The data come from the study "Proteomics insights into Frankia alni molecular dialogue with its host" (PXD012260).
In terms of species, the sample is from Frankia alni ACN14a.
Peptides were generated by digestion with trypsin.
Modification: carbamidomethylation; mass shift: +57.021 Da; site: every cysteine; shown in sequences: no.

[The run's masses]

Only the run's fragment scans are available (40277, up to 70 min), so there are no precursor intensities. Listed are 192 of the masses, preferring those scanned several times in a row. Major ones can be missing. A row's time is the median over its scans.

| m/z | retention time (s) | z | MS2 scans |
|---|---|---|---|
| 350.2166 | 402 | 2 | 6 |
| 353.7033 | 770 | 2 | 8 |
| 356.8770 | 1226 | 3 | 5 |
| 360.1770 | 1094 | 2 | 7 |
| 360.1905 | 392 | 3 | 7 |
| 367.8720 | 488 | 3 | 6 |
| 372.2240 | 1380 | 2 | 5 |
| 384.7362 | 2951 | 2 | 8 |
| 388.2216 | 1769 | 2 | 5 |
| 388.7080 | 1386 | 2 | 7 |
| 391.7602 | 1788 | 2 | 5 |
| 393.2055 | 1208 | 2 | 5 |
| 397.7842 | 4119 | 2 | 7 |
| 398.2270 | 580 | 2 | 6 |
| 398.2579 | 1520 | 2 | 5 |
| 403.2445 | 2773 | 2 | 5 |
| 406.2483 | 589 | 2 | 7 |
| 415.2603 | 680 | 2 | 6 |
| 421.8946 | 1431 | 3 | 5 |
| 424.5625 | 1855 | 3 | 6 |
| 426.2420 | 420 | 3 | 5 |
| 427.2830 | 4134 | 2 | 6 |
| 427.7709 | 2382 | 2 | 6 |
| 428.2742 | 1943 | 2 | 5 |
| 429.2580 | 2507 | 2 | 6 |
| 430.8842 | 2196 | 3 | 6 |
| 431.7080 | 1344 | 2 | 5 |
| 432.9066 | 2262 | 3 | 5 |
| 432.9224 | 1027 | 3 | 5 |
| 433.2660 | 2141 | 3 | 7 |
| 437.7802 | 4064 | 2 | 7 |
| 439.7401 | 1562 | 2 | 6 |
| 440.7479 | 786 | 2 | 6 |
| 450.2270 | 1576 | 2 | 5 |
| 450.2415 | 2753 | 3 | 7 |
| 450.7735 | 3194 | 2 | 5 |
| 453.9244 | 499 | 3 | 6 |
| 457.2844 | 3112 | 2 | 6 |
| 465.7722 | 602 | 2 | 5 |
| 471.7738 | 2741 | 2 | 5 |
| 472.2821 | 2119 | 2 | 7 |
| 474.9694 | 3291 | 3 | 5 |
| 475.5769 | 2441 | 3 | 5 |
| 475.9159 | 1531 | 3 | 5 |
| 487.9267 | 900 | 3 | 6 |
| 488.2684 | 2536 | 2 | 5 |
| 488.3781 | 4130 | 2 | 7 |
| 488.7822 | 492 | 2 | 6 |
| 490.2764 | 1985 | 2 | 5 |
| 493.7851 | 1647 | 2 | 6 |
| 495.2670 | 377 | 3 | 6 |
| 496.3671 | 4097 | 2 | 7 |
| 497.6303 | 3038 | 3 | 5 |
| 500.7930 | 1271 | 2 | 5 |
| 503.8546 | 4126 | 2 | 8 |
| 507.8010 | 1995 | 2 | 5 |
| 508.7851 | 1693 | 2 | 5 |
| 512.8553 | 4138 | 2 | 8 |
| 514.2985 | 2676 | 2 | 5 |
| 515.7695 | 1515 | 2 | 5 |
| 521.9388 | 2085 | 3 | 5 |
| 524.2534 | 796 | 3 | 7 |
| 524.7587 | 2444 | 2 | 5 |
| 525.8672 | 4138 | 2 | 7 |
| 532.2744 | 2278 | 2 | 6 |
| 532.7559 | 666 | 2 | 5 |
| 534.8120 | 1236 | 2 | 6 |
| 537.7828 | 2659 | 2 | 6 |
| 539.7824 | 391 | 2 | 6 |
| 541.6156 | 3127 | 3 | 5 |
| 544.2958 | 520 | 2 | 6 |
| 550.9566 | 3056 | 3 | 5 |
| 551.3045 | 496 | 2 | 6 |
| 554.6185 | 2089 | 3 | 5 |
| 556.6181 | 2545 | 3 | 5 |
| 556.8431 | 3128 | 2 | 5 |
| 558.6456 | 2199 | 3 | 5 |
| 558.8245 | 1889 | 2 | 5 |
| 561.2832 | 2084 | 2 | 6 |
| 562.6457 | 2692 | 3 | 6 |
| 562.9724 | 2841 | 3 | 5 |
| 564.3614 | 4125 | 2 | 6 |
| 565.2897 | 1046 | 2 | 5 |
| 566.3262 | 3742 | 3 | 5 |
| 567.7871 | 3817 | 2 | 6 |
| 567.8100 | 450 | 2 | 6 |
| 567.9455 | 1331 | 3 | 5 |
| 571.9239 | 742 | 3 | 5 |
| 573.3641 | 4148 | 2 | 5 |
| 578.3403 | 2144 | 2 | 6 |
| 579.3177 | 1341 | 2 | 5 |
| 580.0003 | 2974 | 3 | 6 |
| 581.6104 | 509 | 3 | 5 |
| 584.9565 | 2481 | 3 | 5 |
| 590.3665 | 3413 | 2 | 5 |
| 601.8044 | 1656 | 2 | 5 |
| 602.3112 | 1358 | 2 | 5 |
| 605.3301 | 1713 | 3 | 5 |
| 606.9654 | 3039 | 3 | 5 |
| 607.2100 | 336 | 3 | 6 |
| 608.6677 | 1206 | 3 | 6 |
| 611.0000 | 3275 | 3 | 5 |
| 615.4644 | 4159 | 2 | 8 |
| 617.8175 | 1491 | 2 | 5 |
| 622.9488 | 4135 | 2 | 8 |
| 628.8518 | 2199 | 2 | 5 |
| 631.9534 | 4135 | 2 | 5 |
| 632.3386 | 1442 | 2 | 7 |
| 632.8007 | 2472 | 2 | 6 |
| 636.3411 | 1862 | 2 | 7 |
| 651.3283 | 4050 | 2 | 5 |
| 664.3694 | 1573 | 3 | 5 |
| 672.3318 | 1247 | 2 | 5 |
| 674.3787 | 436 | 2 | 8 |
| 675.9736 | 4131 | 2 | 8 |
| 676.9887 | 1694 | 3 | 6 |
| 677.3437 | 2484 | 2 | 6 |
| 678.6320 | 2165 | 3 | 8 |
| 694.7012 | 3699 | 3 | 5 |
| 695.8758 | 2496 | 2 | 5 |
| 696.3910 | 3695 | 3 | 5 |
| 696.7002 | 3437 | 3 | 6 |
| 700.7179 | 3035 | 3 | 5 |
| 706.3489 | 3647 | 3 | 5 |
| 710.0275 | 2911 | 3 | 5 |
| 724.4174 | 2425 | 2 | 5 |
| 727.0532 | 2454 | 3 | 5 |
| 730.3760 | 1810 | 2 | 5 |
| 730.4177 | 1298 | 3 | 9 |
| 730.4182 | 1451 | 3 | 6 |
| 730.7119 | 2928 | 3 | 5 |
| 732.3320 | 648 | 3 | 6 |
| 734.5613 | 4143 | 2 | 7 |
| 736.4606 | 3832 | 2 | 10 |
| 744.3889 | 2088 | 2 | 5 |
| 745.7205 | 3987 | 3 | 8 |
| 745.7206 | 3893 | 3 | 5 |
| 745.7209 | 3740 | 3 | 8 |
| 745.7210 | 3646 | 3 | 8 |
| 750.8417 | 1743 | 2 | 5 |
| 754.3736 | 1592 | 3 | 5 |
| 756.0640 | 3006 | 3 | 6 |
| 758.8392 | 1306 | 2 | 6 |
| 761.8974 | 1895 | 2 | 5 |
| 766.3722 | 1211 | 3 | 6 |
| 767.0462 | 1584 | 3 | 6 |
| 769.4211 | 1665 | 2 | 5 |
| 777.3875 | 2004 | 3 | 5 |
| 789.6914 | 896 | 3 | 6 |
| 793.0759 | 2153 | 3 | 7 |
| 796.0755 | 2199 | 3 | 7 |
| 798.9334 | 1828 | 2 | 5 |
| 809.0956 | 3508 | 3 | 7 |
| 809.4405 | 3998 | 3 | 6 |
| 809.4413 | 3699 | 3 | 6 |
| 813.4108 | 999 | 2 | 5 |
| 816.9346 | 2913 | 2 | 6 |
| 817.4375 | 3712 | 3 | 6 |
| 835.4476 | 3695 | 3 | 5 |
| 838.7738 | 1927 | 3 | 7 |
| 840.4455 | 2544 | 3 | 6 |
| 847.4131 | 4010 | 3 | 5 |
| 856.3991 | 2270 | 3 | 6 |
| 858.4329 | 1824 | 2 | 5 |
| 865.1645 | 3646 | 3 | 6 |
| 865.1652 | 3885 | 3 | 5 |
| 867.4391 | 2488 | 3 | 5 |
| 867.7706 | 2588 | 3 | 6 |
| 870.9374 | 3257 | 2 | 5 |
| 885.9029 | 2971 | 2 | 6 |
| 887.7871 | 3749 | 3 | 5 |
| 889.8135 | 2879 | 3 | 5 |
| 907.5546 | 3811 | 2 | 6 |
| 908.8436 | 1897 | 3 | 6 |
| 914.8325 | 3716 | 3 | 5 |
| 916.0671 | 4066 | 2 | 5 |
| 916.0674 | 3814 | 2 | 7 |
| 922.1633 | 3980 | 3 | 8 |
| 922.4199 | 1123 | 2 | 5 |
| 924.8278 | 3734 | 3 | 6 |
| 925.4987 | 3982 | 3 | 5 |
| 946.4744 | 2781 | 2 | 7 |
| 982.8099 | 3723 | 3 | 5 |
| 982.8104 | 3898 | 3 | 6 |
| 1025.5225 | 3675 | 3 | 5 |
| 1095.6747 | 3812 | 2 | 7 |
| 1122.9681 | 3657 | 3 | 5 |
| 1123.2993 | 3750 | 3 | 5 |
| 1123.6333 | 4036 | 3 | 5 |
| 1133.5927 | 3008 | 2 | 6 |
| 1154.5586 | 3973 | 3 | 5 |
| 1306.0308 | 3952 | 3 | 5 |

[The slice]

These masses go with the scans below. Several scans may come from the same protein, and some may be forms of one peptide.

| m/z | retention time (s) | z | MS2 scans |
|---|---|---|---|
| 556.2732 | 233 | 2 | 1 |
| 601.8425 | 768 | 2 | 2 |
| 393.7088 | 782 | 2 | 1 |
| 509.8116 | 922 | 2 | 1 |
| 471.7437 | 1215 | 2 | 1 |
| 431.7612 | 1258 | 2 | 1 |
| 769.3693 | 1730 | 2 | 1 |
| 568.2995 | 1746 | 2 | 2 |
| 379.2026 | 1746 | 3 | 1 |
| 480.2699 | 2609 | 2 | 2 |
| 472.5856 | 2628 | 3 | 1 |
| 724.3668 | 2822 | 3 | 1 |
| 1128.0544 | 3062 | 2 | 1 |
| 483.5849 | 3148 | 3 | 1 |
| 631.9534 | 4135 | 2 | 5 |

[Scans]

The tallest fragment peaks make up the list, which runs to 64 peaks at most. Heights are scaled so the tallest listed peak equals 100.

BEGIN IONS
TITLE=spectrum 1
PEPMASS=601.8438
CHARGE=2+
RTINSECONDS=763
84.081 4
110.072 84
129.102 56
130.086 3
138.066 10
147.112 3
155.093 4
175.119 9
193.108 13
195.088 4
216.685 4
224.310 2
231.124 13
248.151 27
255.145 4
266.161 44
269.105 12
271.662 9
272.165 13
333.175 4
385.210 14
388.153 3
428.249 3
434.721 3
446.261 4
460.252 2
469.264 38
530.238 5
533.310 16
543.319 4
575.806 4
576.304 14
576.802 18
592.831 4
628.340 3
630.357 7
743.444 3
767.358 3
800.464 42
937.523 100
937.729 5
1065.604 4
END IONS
Fragment matches:
  84.08 Imm-K-NH3
  110.07 Imm-H
  175.12 y1+
  195.09 HG internal
  248.15 b2-H2O+
  255.15 y2-NH3+
  266.16 b2+
  272.17 y5++
  385.21 b3-H2O+
  469.26 y9++
  533.31 y10++
  543.32 y5+
  592.83 parent-H2O++
  630.36 y6+
  743.44 y7+
  800.46 y8+
  937.52 y9+
  1065.60 y10+
Leading candidate: HKHGLSLASPR
Match confidence: secure, 99%
Next best: none found
Protein: Pup--protein ligase (pafA, Q0RLT2)

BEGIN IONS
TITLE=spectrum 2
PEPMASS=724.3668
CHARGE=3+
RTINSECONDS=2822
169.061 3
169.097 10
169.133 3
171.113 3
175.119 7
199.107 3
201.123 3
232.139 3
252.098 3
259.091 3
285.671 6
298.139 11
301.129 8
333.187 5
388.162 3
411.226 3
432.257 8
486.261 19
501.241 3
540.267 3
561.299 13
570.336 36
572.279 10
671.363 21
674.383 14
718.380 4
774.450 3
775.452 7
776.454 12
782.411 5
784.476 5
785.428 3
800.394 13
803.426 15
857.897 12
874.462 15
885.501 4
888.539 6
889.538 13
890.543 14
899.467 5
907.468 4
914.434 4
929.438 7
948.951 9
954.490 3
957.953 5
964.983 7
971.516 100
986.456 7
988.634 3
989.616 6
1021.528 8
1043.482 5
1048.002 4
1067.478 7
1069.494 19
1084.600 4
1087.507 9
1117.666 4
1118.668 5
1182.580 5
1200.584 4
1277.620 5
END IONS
Fragment matches:
  169.10 PA internal
  171.11 AV internal
  175.12 y1+
  201.12 SL internal
  232.14 y2+
  259.09 EE internal
  298.14 PAE internal
  301.13 b2+
  333.19 y3+
  388.16 b3+
  411.23 LPAE internal
  432.26 y4+
  486.26 y9++
  501.24 b4+
  540.27 PAEIE internal
  561.30 y5+
  572.28 b5+
  674.38 y6+
  800.39 b7+
  803.43 y7+
  874.46 y8+
  929.44 b8+
  954.49 y9-NH3+
  971.52 y9+
  986.46 b9+
  1069.49 b10-H2O+
  1084.60 y10+
  1087.51 b10+
  1182.58 b11-H2O+
  1200.58 b11+
Leading candidate: YHSLAVEEGTLPAEIEVTGR
Match confidence: probable, 90%
Next best: none found
Protein: Aminodeoxychorismate synthase subunit II, component of p-aminobenzoate synthase multienzyme complex (pabA, Q0RB09)

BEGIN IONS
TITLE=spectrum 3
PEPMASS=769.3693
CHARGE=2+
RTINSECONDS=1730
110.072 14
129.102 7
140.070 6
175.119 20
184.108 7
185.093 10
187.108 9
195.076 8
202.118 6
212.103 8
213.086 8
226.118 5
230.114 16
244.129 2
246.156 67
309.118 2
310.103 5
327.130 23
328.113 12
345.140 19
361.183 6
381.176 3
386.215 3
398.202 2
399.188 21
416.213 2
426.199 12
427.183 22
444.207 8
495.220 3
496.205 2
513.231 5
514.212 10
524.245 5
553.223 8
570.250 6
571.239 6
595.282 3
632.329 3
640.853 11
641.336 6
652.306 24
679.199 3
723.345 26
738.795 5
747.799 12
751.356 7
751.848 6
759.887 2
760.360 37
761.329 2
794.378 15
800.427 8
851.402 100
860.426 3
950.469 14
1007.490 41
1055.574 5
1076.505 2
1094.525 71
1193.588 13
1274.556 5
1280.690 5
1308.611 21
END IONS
Fragment matches:
  175.12 y1+
  187.11 VS internal
  202.12 a2+
  212.10 b2-H2O+
  213.09 b2-NH3+
  226.12 VSG-H2O internal
  230.11 b2+
  244.13 VSG internal
  246.16 y2+
  327.13 b3-H2O+
  328.11 b3-NH3+
  345.14 b3+
  361.18 y3+
  416.21 a4+
  426.20 y9++
  427.18 b4-NH3+
  444.21 b4+
  513.23 b5-H2O+
  514.21 b5-NH3+
  524.25 y4+
  570.25 b6-H2O+
  571.24 b6-NH3+
  595.28 y5+
  652.31 y6+
  723.35 y7+
  760.36 parent-H2O++
  794.38 y8+
  851.40 y9+
  950.47 y10+
  1007.49 y11+
  1076.51 y12-H2O+
  1094.53 y12+
  1193.59 y13+
  1274.56 b14-H2O+
  1308.61 y14+
Leading candidate: QTDVSGVGAAGAYDAR
Match confidence: secure, 99%
Next best: none found
Protein: Conserved hypothetical alanine-rich protein (FRAAL0034, Q0RUM2)

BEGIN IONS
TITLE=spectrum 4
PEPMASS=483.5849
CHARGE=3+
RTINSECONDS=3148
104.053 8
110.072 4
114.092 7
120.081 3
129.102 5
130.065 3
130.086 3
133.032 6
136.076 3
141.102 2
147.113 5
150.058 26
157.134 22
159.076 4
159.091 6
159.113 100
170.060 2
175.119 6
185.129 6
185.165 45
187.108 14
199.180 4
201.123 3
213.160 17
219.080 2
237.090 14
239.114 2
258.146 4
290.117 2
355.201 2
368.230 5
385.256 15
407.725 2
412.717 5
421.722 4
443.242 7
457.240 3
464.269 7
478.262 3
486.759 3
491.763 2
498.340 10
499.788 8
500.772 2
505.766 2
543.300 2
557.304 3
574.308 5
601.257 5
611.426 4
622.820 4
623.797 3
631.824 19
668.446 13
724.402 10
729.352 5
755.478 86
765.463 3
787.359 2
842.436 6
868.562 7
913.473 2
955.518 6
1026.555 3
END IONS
Fragment matches:
  104.05 Imm-M
  150.06 y1+
  159.11 a2+
  187.11 b2+
  219.08 y2-H2O+
  237.09 y2+
  290.12 y3-H2O+
  505.77 b9-H2O++
  574.31 y10++
  622.82 y11-H2O++
  631.82 y11++
  787.36 b7+
Leading candidate: SVDDRVDKLIASM
Match confidence: probable, 90%
Next best: none found
Protein: Pup--protein ligase (pafA, Q0RLT2)
Further peaks fit a co-eluting peptide: VLSGLIPLR [z=2] - y1+ 175.12, b2+ 213.16, y3+ 385.26, y4+ 498.34, y5+ 611.43, y6+ 668.45, y7+ 755.48, y8+ 868.56

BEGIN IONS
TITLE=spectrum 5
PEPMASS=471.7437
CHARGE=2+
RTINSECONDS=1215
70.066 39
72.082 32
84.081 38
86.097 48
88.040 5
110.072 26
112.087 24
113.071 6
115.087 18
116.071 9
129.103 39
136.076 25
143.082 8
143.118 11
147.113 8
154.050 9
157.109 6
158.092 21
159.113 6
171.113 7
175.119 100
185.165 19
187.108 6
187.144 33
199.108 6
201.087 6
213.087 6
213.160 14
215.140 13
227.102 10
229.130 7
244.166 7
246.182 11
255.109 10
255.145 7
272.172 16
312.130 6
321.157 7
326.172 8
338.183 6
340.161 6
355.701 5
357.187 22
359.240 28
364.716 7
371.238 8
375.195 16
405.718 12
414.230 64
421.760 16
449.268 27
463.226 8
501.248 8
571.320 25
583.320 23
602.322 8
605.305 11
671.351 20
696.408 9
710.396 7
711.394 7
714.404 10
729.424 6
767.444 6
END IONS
Fragment matches:
  86.10 Imm-L/I
  88.04 a1+
  112.09 Imm-R-NH3
  136.08 Imm-Y
  157.11 y1-H2O+
  158.09 y1-NH3+
  175.12 y1+
  255.11 b2-NH3+
  312.13 b3-NH3+
  321.16 y2-NH3+
  338.18 y2+
  405.72 y6-NH3++
  414.23 y6++
  463.23 parent-NH3++
  501.25 y3+
  605.31 b5+
  671.35 y5+
Leading candidate: DRGLYYR
Match confidence: secure, 99%
Next best: none found
Protein: Pup--protein ligase (pafA, Q0RLT2)
Further peaks fit a co-eluting peptide: TLRPDLAR [z=2] - b2+ 215.14, y3+ 359.24, b3+ 371.24, y5+ 571.32, b5+ 583.32, b6+ 696.41, b7+ 767.44

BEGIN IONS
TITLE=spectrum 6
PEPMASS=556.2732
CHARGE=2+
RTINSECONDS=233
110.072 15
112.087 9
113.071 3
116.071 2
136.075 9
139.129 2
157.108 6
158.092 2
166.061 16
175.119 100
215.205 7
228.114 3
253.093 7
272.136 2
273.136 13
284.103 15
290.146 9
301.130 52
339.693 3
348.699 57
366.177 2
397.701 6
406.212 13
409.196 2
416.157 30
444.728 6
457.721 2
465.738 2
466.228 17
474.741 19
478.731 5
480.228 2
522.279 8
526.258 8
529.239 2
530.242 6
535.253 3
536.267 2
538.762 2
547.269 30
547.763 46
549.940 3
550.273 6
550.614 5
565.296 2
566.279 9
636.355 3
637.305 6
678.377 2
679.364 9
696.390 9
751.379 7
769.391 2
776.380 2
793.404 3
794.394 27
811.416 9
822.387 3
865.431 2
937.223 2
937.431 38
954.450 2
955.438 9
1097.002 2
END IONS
Fragment matches:
  110.07 Imm-H
  112.09 Imm-R-NH3
  136.08 Imm-Y
  157.11 y1-H2O+
  158.09 y1-NH3+
  175.12 y1+
  253.09 HD internal
  272.14 y2-H2O+
  273.14 a2+
  290.15 y2+
  301.13 b2+
  339.69 y5-H2O++
  348.70 y5++
  366.18 HDI internal
  397.70 y6-NH3++
  406.21 y6++
  409.20 HRD internal
  416.16 b3+
  465.74 y7-H2O++
  466.23 y7-NH3++
  474.74 y7++
  522.28 DIHR internal
  529.24 b4+
  547.27 parent-H2O++
  547.76 parent-NH3++
  565.30 y4-H2O+
  566.28 y4-NH3+
  678.38 y5-H2O+
  679.36 y5-NH3+
  696.39 y5+
  793.40 y6-H2O+
  794.39 y6-NH3+
  811.42 y6+
  937.43 b7+
Leading candidate: YHDIHRDR
Match confidence: secure, 99%
Next best: none found
Protein: Pup--protein ligase (pafA, Q0RLT2)

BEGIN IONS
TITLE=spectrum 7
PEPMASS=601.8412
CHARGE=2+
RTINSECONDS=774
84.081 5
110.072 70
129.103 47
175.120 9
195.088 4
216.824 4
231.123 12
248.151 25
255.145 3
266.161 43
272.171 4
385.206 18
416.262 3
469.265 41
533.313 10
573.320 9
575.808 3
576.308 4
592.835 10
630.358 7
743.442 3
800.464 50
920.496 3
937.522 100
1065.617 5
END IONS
Same precursor as scan 1 and at about the same time. The peaks in common include that scan's y1+, y6+, y7+, y8+, y9+, y9++, y10+ and y10++.
Fragment matches:
  84.08 Imm-K-NH3
  110.07 Imm-H
  175.12 y1+
  195.09 HG internal
  248.15 b2-H2O+
  255.15 y2-NH3+
  266.16 b2+
  272.17 y2+
  385.21 b3-H2O+
  469.27 y9++
  533.31 y10++
  592.84 parent-H2O++
  630.36 y6+
  743.44 y7+
  800.46 y8+
  920.50 y9-NH3+
  937.52 y9+
  1065.62 y10+
Leading candidate: HKHGLSLASPR
Match confidence: secure, 99%
Next best: none found
Protein: Pup--protein ligase (pafA, Q0RLT2)

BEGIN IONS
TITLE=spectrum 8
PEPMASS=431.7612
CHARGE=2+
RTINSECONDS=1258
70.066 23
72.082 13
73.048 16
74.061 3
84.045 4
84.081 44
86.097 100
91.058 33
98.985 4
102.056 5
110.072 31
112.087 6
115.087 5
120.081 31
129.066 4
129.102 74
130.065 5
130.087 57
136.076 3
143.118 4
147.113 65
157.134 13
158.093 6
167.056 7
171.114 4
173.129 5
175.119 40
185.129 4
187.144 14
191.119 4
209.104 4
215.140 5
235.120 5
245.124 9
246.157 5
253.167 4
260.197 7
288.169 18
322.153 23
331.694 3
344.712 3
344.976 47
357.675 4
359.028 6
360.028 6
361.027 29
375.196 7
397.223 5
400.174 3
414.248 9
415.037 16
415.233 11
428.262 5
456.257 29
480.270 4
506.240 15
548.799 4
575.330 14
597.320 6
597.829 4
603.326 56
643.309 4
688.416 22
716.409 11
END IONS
Fragment matches:
  84.05 Imm-E-H2O
  84.08 Imm-K-NH3
  86.10 Imm-L/I
  102.06 Imm-E
  112.09 Imm-R-NH3
  120.08 Imm-F
  129.10 y1-H2O+
  130.09 y1-NH3+
  147.11 y1+
  253.17 b2-NH3+
  260.20 y2+
  428.26 a4+
  456.26 b4+
  575.33 a5+
  603.33 b5+
  688.42 a6+
  716.41 b6+
Leading candidate: LRGEFIK
Match confidence: probable, 95%
Next best: none found
Protein: Pup--protein ligase (pafA, Q0RLT2)

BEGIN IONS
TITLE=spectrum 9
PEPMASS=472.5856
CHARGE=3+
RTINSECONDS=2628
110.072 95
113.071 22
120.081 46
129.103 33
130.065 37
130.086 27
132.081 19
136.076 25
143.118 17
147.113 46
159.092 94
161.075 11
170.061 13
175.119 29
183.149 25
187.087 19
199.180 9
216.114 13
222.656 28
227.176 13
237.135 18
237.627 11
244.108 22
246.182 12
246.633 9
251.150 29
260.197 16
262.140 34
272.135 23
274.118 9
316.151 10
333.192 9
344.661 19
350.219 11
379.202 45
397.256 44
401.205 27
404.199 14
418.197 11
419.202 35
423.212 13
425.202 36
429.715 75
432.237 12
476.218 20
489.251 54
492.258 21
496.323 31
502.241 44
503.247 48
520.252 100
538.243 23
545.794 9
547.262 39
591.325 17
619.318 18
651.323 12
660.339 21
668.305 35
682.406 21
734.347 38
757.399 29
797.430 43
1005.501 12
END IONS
Fragment matches:
  110.07 Imm-H
  120.08 Imm-F
  129.10 y1-H2O+
  130.09 y1-NH3+
  147.11 y1+
  159.09 Imm-W
  237.14 VH internal
  251.15 HL internal
  260.20 y2+
  272.14 b2+
  316.15 TVD internal
  333.19 y5-NH3++
  350.22 VHL internal
  397.26 y3+
  419.20 b3+
  423.21 WVH internal
  492.26 a4+
  496.32 y4+
  502.24 b4-H2O+
  520.25 b4+
  538.24 DWVH internal
  591.33 a5+
  619.32 b5+
  682.41 y5+
  734.35 b6+
  797.43 y6+
Leading candidate: RDFTVDWVHLK
Match confidence: secure, 99%
Next best: none found
Protein: Pup--protein ligase (pafA, Q0RLT2)

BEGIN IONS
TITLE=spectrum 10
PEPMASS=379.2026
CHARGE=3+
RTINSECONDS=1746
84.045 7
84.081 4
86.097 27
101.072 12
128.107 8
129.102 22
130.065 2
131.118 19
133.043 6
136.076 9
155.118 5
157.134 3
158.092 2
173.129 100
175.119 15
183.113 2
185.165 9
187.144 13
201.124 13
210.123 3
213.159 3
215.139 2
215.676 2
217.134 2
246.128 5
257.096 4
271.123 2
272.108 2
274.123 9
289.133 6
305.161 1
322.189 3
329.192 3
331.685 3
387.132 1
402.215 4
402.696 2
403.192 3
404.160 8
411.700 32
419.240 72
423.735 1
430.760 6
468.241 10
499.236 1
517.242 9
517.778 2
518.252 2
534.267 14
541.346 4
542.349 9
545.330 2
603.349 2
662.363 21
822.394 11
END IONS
Fragment matches:
  84.08 Imm-K-NH3
  86.10 Imm-L/I
  133.04 Imm-C(cam)
  158.09 y1-NH3+
  173.13 a2+
  175.12 y1+
  183.11 b2-H2O+
  185.17 VL-CO internal
  201.12 b2+
  210.12 y3++
  213.16 VL internal
  246.13 LC-CO internal
  274.12 LC internal
  289.13 CK internal
  305.16 y2-NH3+
  322.19 y2+
  331.69 y5++
  402.22 y3-NH3+
  402.70 y6-H2O++
  404.16 CKD internal
  411.70 y6++
  419.24 y3+
  468.24 y7++
  517.24 y4-NH3+
  517.78 y8++
  534.27 y4+
  662.36 y5+
  822.39 y6+
Leading candidate: TVLCKDPFR
Match confidence: secure, 99%
Next best: none found
Protein: Pup--protein ligase (pafA, Q0RLT2)

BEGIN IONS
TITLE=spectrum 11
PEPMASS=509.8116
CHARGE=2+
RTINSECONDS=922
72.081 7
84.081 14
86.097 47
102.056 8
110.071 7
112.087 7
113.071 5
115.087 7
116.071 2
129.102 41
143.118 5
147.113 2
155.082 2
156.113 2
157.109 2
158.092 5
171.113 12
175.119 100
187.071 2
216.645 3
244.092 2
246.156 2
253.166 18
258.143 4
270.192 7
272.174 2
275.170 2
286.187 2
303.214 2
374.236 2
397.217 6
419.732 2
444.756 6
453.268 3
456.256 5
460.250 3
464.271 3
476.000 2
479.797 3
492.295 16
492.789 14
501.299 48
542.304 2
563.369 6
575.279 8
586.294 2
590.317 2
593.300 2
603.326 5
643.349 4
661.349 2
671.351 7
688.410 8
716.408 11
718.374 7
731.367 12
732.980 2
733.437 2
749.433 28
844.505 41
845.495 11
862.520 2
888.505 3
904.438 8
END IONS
Relative to scan 8, the neutral mass is about 156.10 Da heavier. Shared peaks include scan 8's b4+, b5+ and b6+. Moved by the same mass: scan 8's y1+ to 303.21 (y2+ here).
Fragment matches:
  84.08 Imm-K-NH3
  86.10 Imm-L/I
  102.06 Imm-E
  112.09 Imm-R-NH3
  157.11 y1-H2O+
  158.09 y1-NH3+
  175.12 y1+
  187.07 GE internal
  253.17 b2-NH3+
  270.19 b2+
  286.19 y2-NH3+
  303.21 y2+
  444.76 y7-NH3++
  453.27 y7++
  456.26 b4+
  501.30 parent-NH3++
  563.37 y4+
  586.29 b5-NH3+
  603.33 b5+
  688.41 a6+
  716.41 b6+
  749.43 y6+
  844.51 b7+
  888.51 y7-NH3+
Leading candidate: LRGEFIKR
Match confidence: secure, 99%
Next best: none found
Protein: Pup--protein ligase (pafA, Q0RLT2)

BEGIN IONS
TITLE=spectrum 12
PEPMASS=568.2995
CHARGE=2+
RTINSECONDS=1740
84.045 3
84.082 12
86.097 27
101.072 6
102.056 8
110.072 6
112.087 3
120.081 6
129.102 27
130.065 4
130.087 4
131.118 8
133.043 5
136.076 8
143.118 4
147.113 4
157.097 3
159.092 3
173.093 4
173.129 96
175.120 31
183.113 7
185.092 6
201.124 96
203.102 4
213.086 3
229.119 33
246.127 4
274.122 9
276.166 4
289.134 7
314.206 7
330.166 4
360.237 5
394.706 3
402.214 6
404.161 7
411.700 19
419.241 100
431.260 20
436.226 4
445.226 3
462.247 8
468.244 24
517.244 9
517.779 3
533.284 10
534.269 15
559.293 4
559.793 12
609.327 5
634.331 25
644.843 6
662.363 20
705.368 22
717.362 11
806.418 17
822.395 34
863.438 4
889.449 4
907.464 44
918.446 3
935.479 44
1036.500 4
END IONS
Same neutral mass as scan 10, in a different charge state and at about the same time. Recurring here: scan 10's y1+, y3+, y4+, y5+, y6+, y6++, y7++ and y8++.
Fragment matches:
  84.08 Imm-K-NH3
  86.10 Imm-L/I
  112.09 Imm-R-NH3
  120.08 Imm-F
  133.04 Imm-C(cam)
  173.13 a2+
  175.12 y1+
  183.11 b2-H2O+
  185.09 DP-CO internal
  201.12 b2+
  213.09 DP internal
  246.13 LC-CO internal
  274.12 LC internal
  289.13 CK internal
  314.21 b3+
  402.21 y3-NH3+
  404.16 CKD internal
  411.70 y6++
  419.24 y3+
  468.24 y7++
  517.24 y4-NH3+
  517.78 y8++
  534.27 y4+
  559.29 parent-H2O++
  559.79 parent-NH3++
  662.36 y5+
  717.36 b6+
  822.40 y6+
  918.45 y7-NH3+
  935.48 y7+
Leading candidate: TVLCKDPFR
Match confidence: secure, 99%
Next best: none found
Protein: Pup--protein ligase (pafA, Q0RLT2)

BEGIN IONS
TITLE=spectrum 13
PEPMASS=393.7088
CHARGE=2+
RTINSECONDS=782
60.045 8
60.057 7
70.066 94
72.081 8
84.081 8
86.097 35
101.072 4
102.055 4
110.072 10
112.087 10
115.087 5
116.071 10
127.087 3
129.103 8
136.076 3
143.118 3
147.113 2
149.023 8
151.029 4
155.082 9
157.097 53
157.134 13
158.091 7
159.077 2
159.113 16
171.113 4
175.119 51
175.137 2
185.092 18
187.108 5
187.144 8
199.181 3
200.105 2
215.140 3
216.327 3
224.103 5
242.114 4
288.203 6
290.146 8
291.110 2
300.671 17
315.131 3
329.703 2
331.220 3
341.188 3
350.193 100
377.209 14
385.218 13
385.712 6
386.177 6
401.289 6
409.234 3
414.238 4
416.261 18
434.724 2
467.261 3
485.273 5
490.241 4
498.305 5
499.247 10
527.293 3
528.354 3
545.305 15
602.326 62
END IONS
Fragment matches:
  60.05 a1+
  70.07 Imm-P
  86.10 Imm-L/I
  101.07 Imm-Q
  102.06 Imm-E
  112.09 Imm-R-NH3
  127.09 PG-CO internal
  155.08 PG internal
  157.10 a2+
  158.09 y1-NH3+
  175.12 y1+
  185.09 b2+
  224.10 b3-H2O+
  242.11 b3+
  288.20 y2+
  315.13 GEQ internal
  341.19 y6-H2O++
  350.19 y6++
  416.26 y3+
  527.29 y4-H2O+
  545.31 y4+
  602.33 y5+
Leading candidate: SPGEQLR
Match confidence: secure, 99%
Next best: none found
Protein: Conserved hypothetical alanine-rich protein (FRAAL0034, Q0RUM2)

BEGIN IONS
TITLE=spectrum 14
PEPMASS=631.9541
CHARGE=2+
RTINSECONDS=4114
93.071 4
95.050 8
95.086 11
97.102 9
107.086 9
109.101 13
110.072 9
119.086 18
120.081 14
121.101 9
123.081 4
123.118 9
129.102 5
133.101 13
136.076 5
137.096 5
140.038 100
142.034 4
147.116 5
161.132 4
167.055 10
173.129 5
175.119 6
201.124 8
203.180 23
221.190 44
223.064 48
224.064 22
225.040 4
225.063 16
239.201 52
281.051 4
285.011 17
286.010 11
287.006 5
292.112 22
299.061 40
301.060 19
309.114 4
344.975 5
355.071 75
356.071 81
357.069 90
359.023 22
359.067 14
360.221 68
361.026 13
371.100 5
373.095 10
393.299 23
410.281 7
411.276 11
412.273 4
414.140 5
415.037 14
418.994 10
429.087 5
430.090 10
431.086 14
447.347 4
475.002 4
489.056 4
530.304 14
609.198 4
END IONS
Fragment matches: nothing assigned
Leading candidate: unassigned

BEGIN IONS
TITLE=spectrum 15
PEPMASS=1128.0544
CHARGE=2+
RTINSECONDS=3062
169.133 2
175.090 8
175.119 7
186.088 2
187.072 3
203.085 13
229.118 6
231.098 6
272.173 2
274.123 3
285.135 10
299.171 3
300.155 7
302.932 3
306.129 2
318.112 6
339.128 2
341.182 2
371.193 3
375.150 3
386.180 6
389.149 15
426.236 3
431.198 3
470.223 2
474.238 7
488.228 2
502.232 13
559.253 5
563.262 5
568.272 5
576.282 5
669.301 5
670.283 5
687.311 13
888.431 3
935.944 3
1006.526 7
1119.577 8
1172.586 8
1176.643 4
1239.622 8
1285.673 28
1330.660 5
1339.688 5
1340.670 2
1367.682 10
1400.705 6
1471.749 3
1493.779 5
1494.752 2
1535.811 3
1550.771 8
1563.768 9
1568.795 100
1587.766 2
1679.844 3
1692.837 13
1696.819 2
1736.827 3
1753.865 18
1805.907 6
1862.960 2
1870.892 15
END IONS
Fragment matches:
  175.09 a2+
  186.09 GQ internal
  187.07 y2-H2O+
  203.09 b2+
  229.12 DL internal
  231.10 TE internal
  274.12 b3+
  299.17 LGQ internal
  300.16 ADL internal
  306.13 y3+
  318.11 MAD internal
  375.15 y4-H2O+
  389.15 b4+
  431.20 MADL internal
  474.24 a5+
  502.23 b5+
  559.25 b6+
  563.26 y6+
  669.30 b7-H2O+
  670.28 b7-NH3+
  687.31 b7+
  888.43 y9+
  1172.59 y11+
  1239.62 b12+
  1285.67 y12+
  1367.68 b13+
  1400.71 y13+
  1471.75 y14+
  1550.77 y15-H2O+
  1563.77 b15+
  1568.80 y15+
  1679.84 y16-NH3+
  1692.84 b16+
  1696.82 y16+
  1736.83 y17-NH3+
  1753.87 y17+
  1805.91 b17+
  1862.96 b18+
Leading candidate: AMADLGQPADLRQPVELGSTEG
Match confidence: secure, 99%
Next best: none found
Protein: Conserved hypothetical alanine-rich protein (FRAAL0034, Q0RUM2)

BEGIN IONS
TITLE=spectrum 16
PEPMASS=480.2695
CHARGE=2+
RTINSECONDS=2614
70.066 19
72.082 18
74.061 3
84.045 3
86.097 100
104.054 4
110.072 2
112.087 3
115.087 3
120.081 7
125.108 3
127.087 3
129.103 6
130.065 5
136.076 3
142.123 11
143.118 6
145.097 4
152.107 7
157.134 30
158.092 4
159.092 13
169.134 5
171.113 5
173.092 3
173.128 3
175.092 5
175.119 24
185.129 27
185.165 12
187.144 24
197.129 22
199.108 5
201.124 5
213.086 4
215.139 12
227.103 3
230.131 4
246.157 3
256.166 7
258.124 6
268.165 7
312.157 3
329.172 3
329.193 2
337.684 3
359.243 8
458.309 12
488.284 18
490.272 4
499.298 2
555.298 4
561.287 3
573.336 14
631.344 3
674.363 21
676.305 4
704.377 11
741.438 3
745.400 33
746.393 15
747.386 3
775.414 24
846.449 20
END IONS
Fragment matches:
  72.08 Imm-V
  86.10 Imm-L/I
  104.05 Imm-M
  112.09 Imm-R-NH3
  143.12 AV-CO internal
  157.13 a2+
  158.09 y1-NH3+
  171.11 AV internal
  175.12 y1+
  185.13 b2+
  256.17 b3+
  458.31 y4+
  573.34 y5+
  704.38 y6+
  775.41 y7+
  846.45 y8+
Leading candidate: LAAMDAVLR
Match confidence: probable, 95%
Next best: none found
Protein: Conserved hypothetical alanine-rich protein (FRAAL0034, Q0RUM2)
Further peaks fit a co-eluting peptide: LTAWELAR [z=2] - b2+ 215.14, y2+ 246.16, y3+ 359.24, y4+ 488.28, y5+ 674.36, y6+ 745.40

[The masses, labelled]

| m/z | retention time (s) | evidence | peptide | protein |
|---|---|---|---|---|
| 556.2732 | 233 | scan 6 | YHDIHRDR | pafA |
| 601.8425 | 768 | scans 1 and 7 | HKHGLSLASPR | pafA |
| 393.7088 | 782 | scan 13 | SPGEQLR | Conserved hypothetical alanine-rich protein (Q0RUM2) |
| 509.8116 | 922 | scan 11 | LRGEFIKR | pafA |
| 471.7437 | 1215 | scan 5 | DRGLYYR | pafA |
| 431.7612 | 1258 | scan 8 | LRGEFIK | pafA |
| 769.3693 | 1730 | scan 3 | QTDVSGVGAAGAYDAR | Conserved hypothetical alanine-rich protein (Q0RUM2) |
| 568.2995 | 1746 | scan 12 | TVLCKDPFR | pafA |
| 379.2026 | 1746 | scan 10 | TVLCKDPFR | pafA |
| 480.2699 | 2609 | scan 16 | LAAMDAVLR | Conserved hypothetical alanine-rich protein (Q0RUM2) |
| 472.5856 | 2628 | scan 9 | RDFTVDWVHLK | pafA |
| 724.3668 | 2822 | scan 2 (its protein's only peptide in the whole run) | YHSLAVEEGTLPAEIEVTGR | pabA (rests on one peptide) |
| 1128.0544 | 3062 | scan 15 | AMADLGQPADLRQPVELGSTEG | Conserved hypothetical alanine-rich protein (Q0RUM2) |
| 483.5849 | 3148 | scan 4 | SVDDRVDKLIASM | pafA |
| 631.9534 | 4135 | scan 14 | not assigned | - |

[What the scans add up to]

- Scans 1, 4, 5, 6, 7, 8, 9, 10, 11 and 12: 8 peptides of Pup--protein ligase (pafA, Q0RLT2). These scans cover residues 339-349, 357-369, 400-407, 413-423 and 431-452 of its 452 residues.
- Scans 3, 13, 15 and 16: 4 peptides of Conserved hypothetical alanine-rich protein (FRAAL0034, Q0RUM2). These scans cover residues 6-21, 105-113, 202-208 and 305-326 of its 326 residues.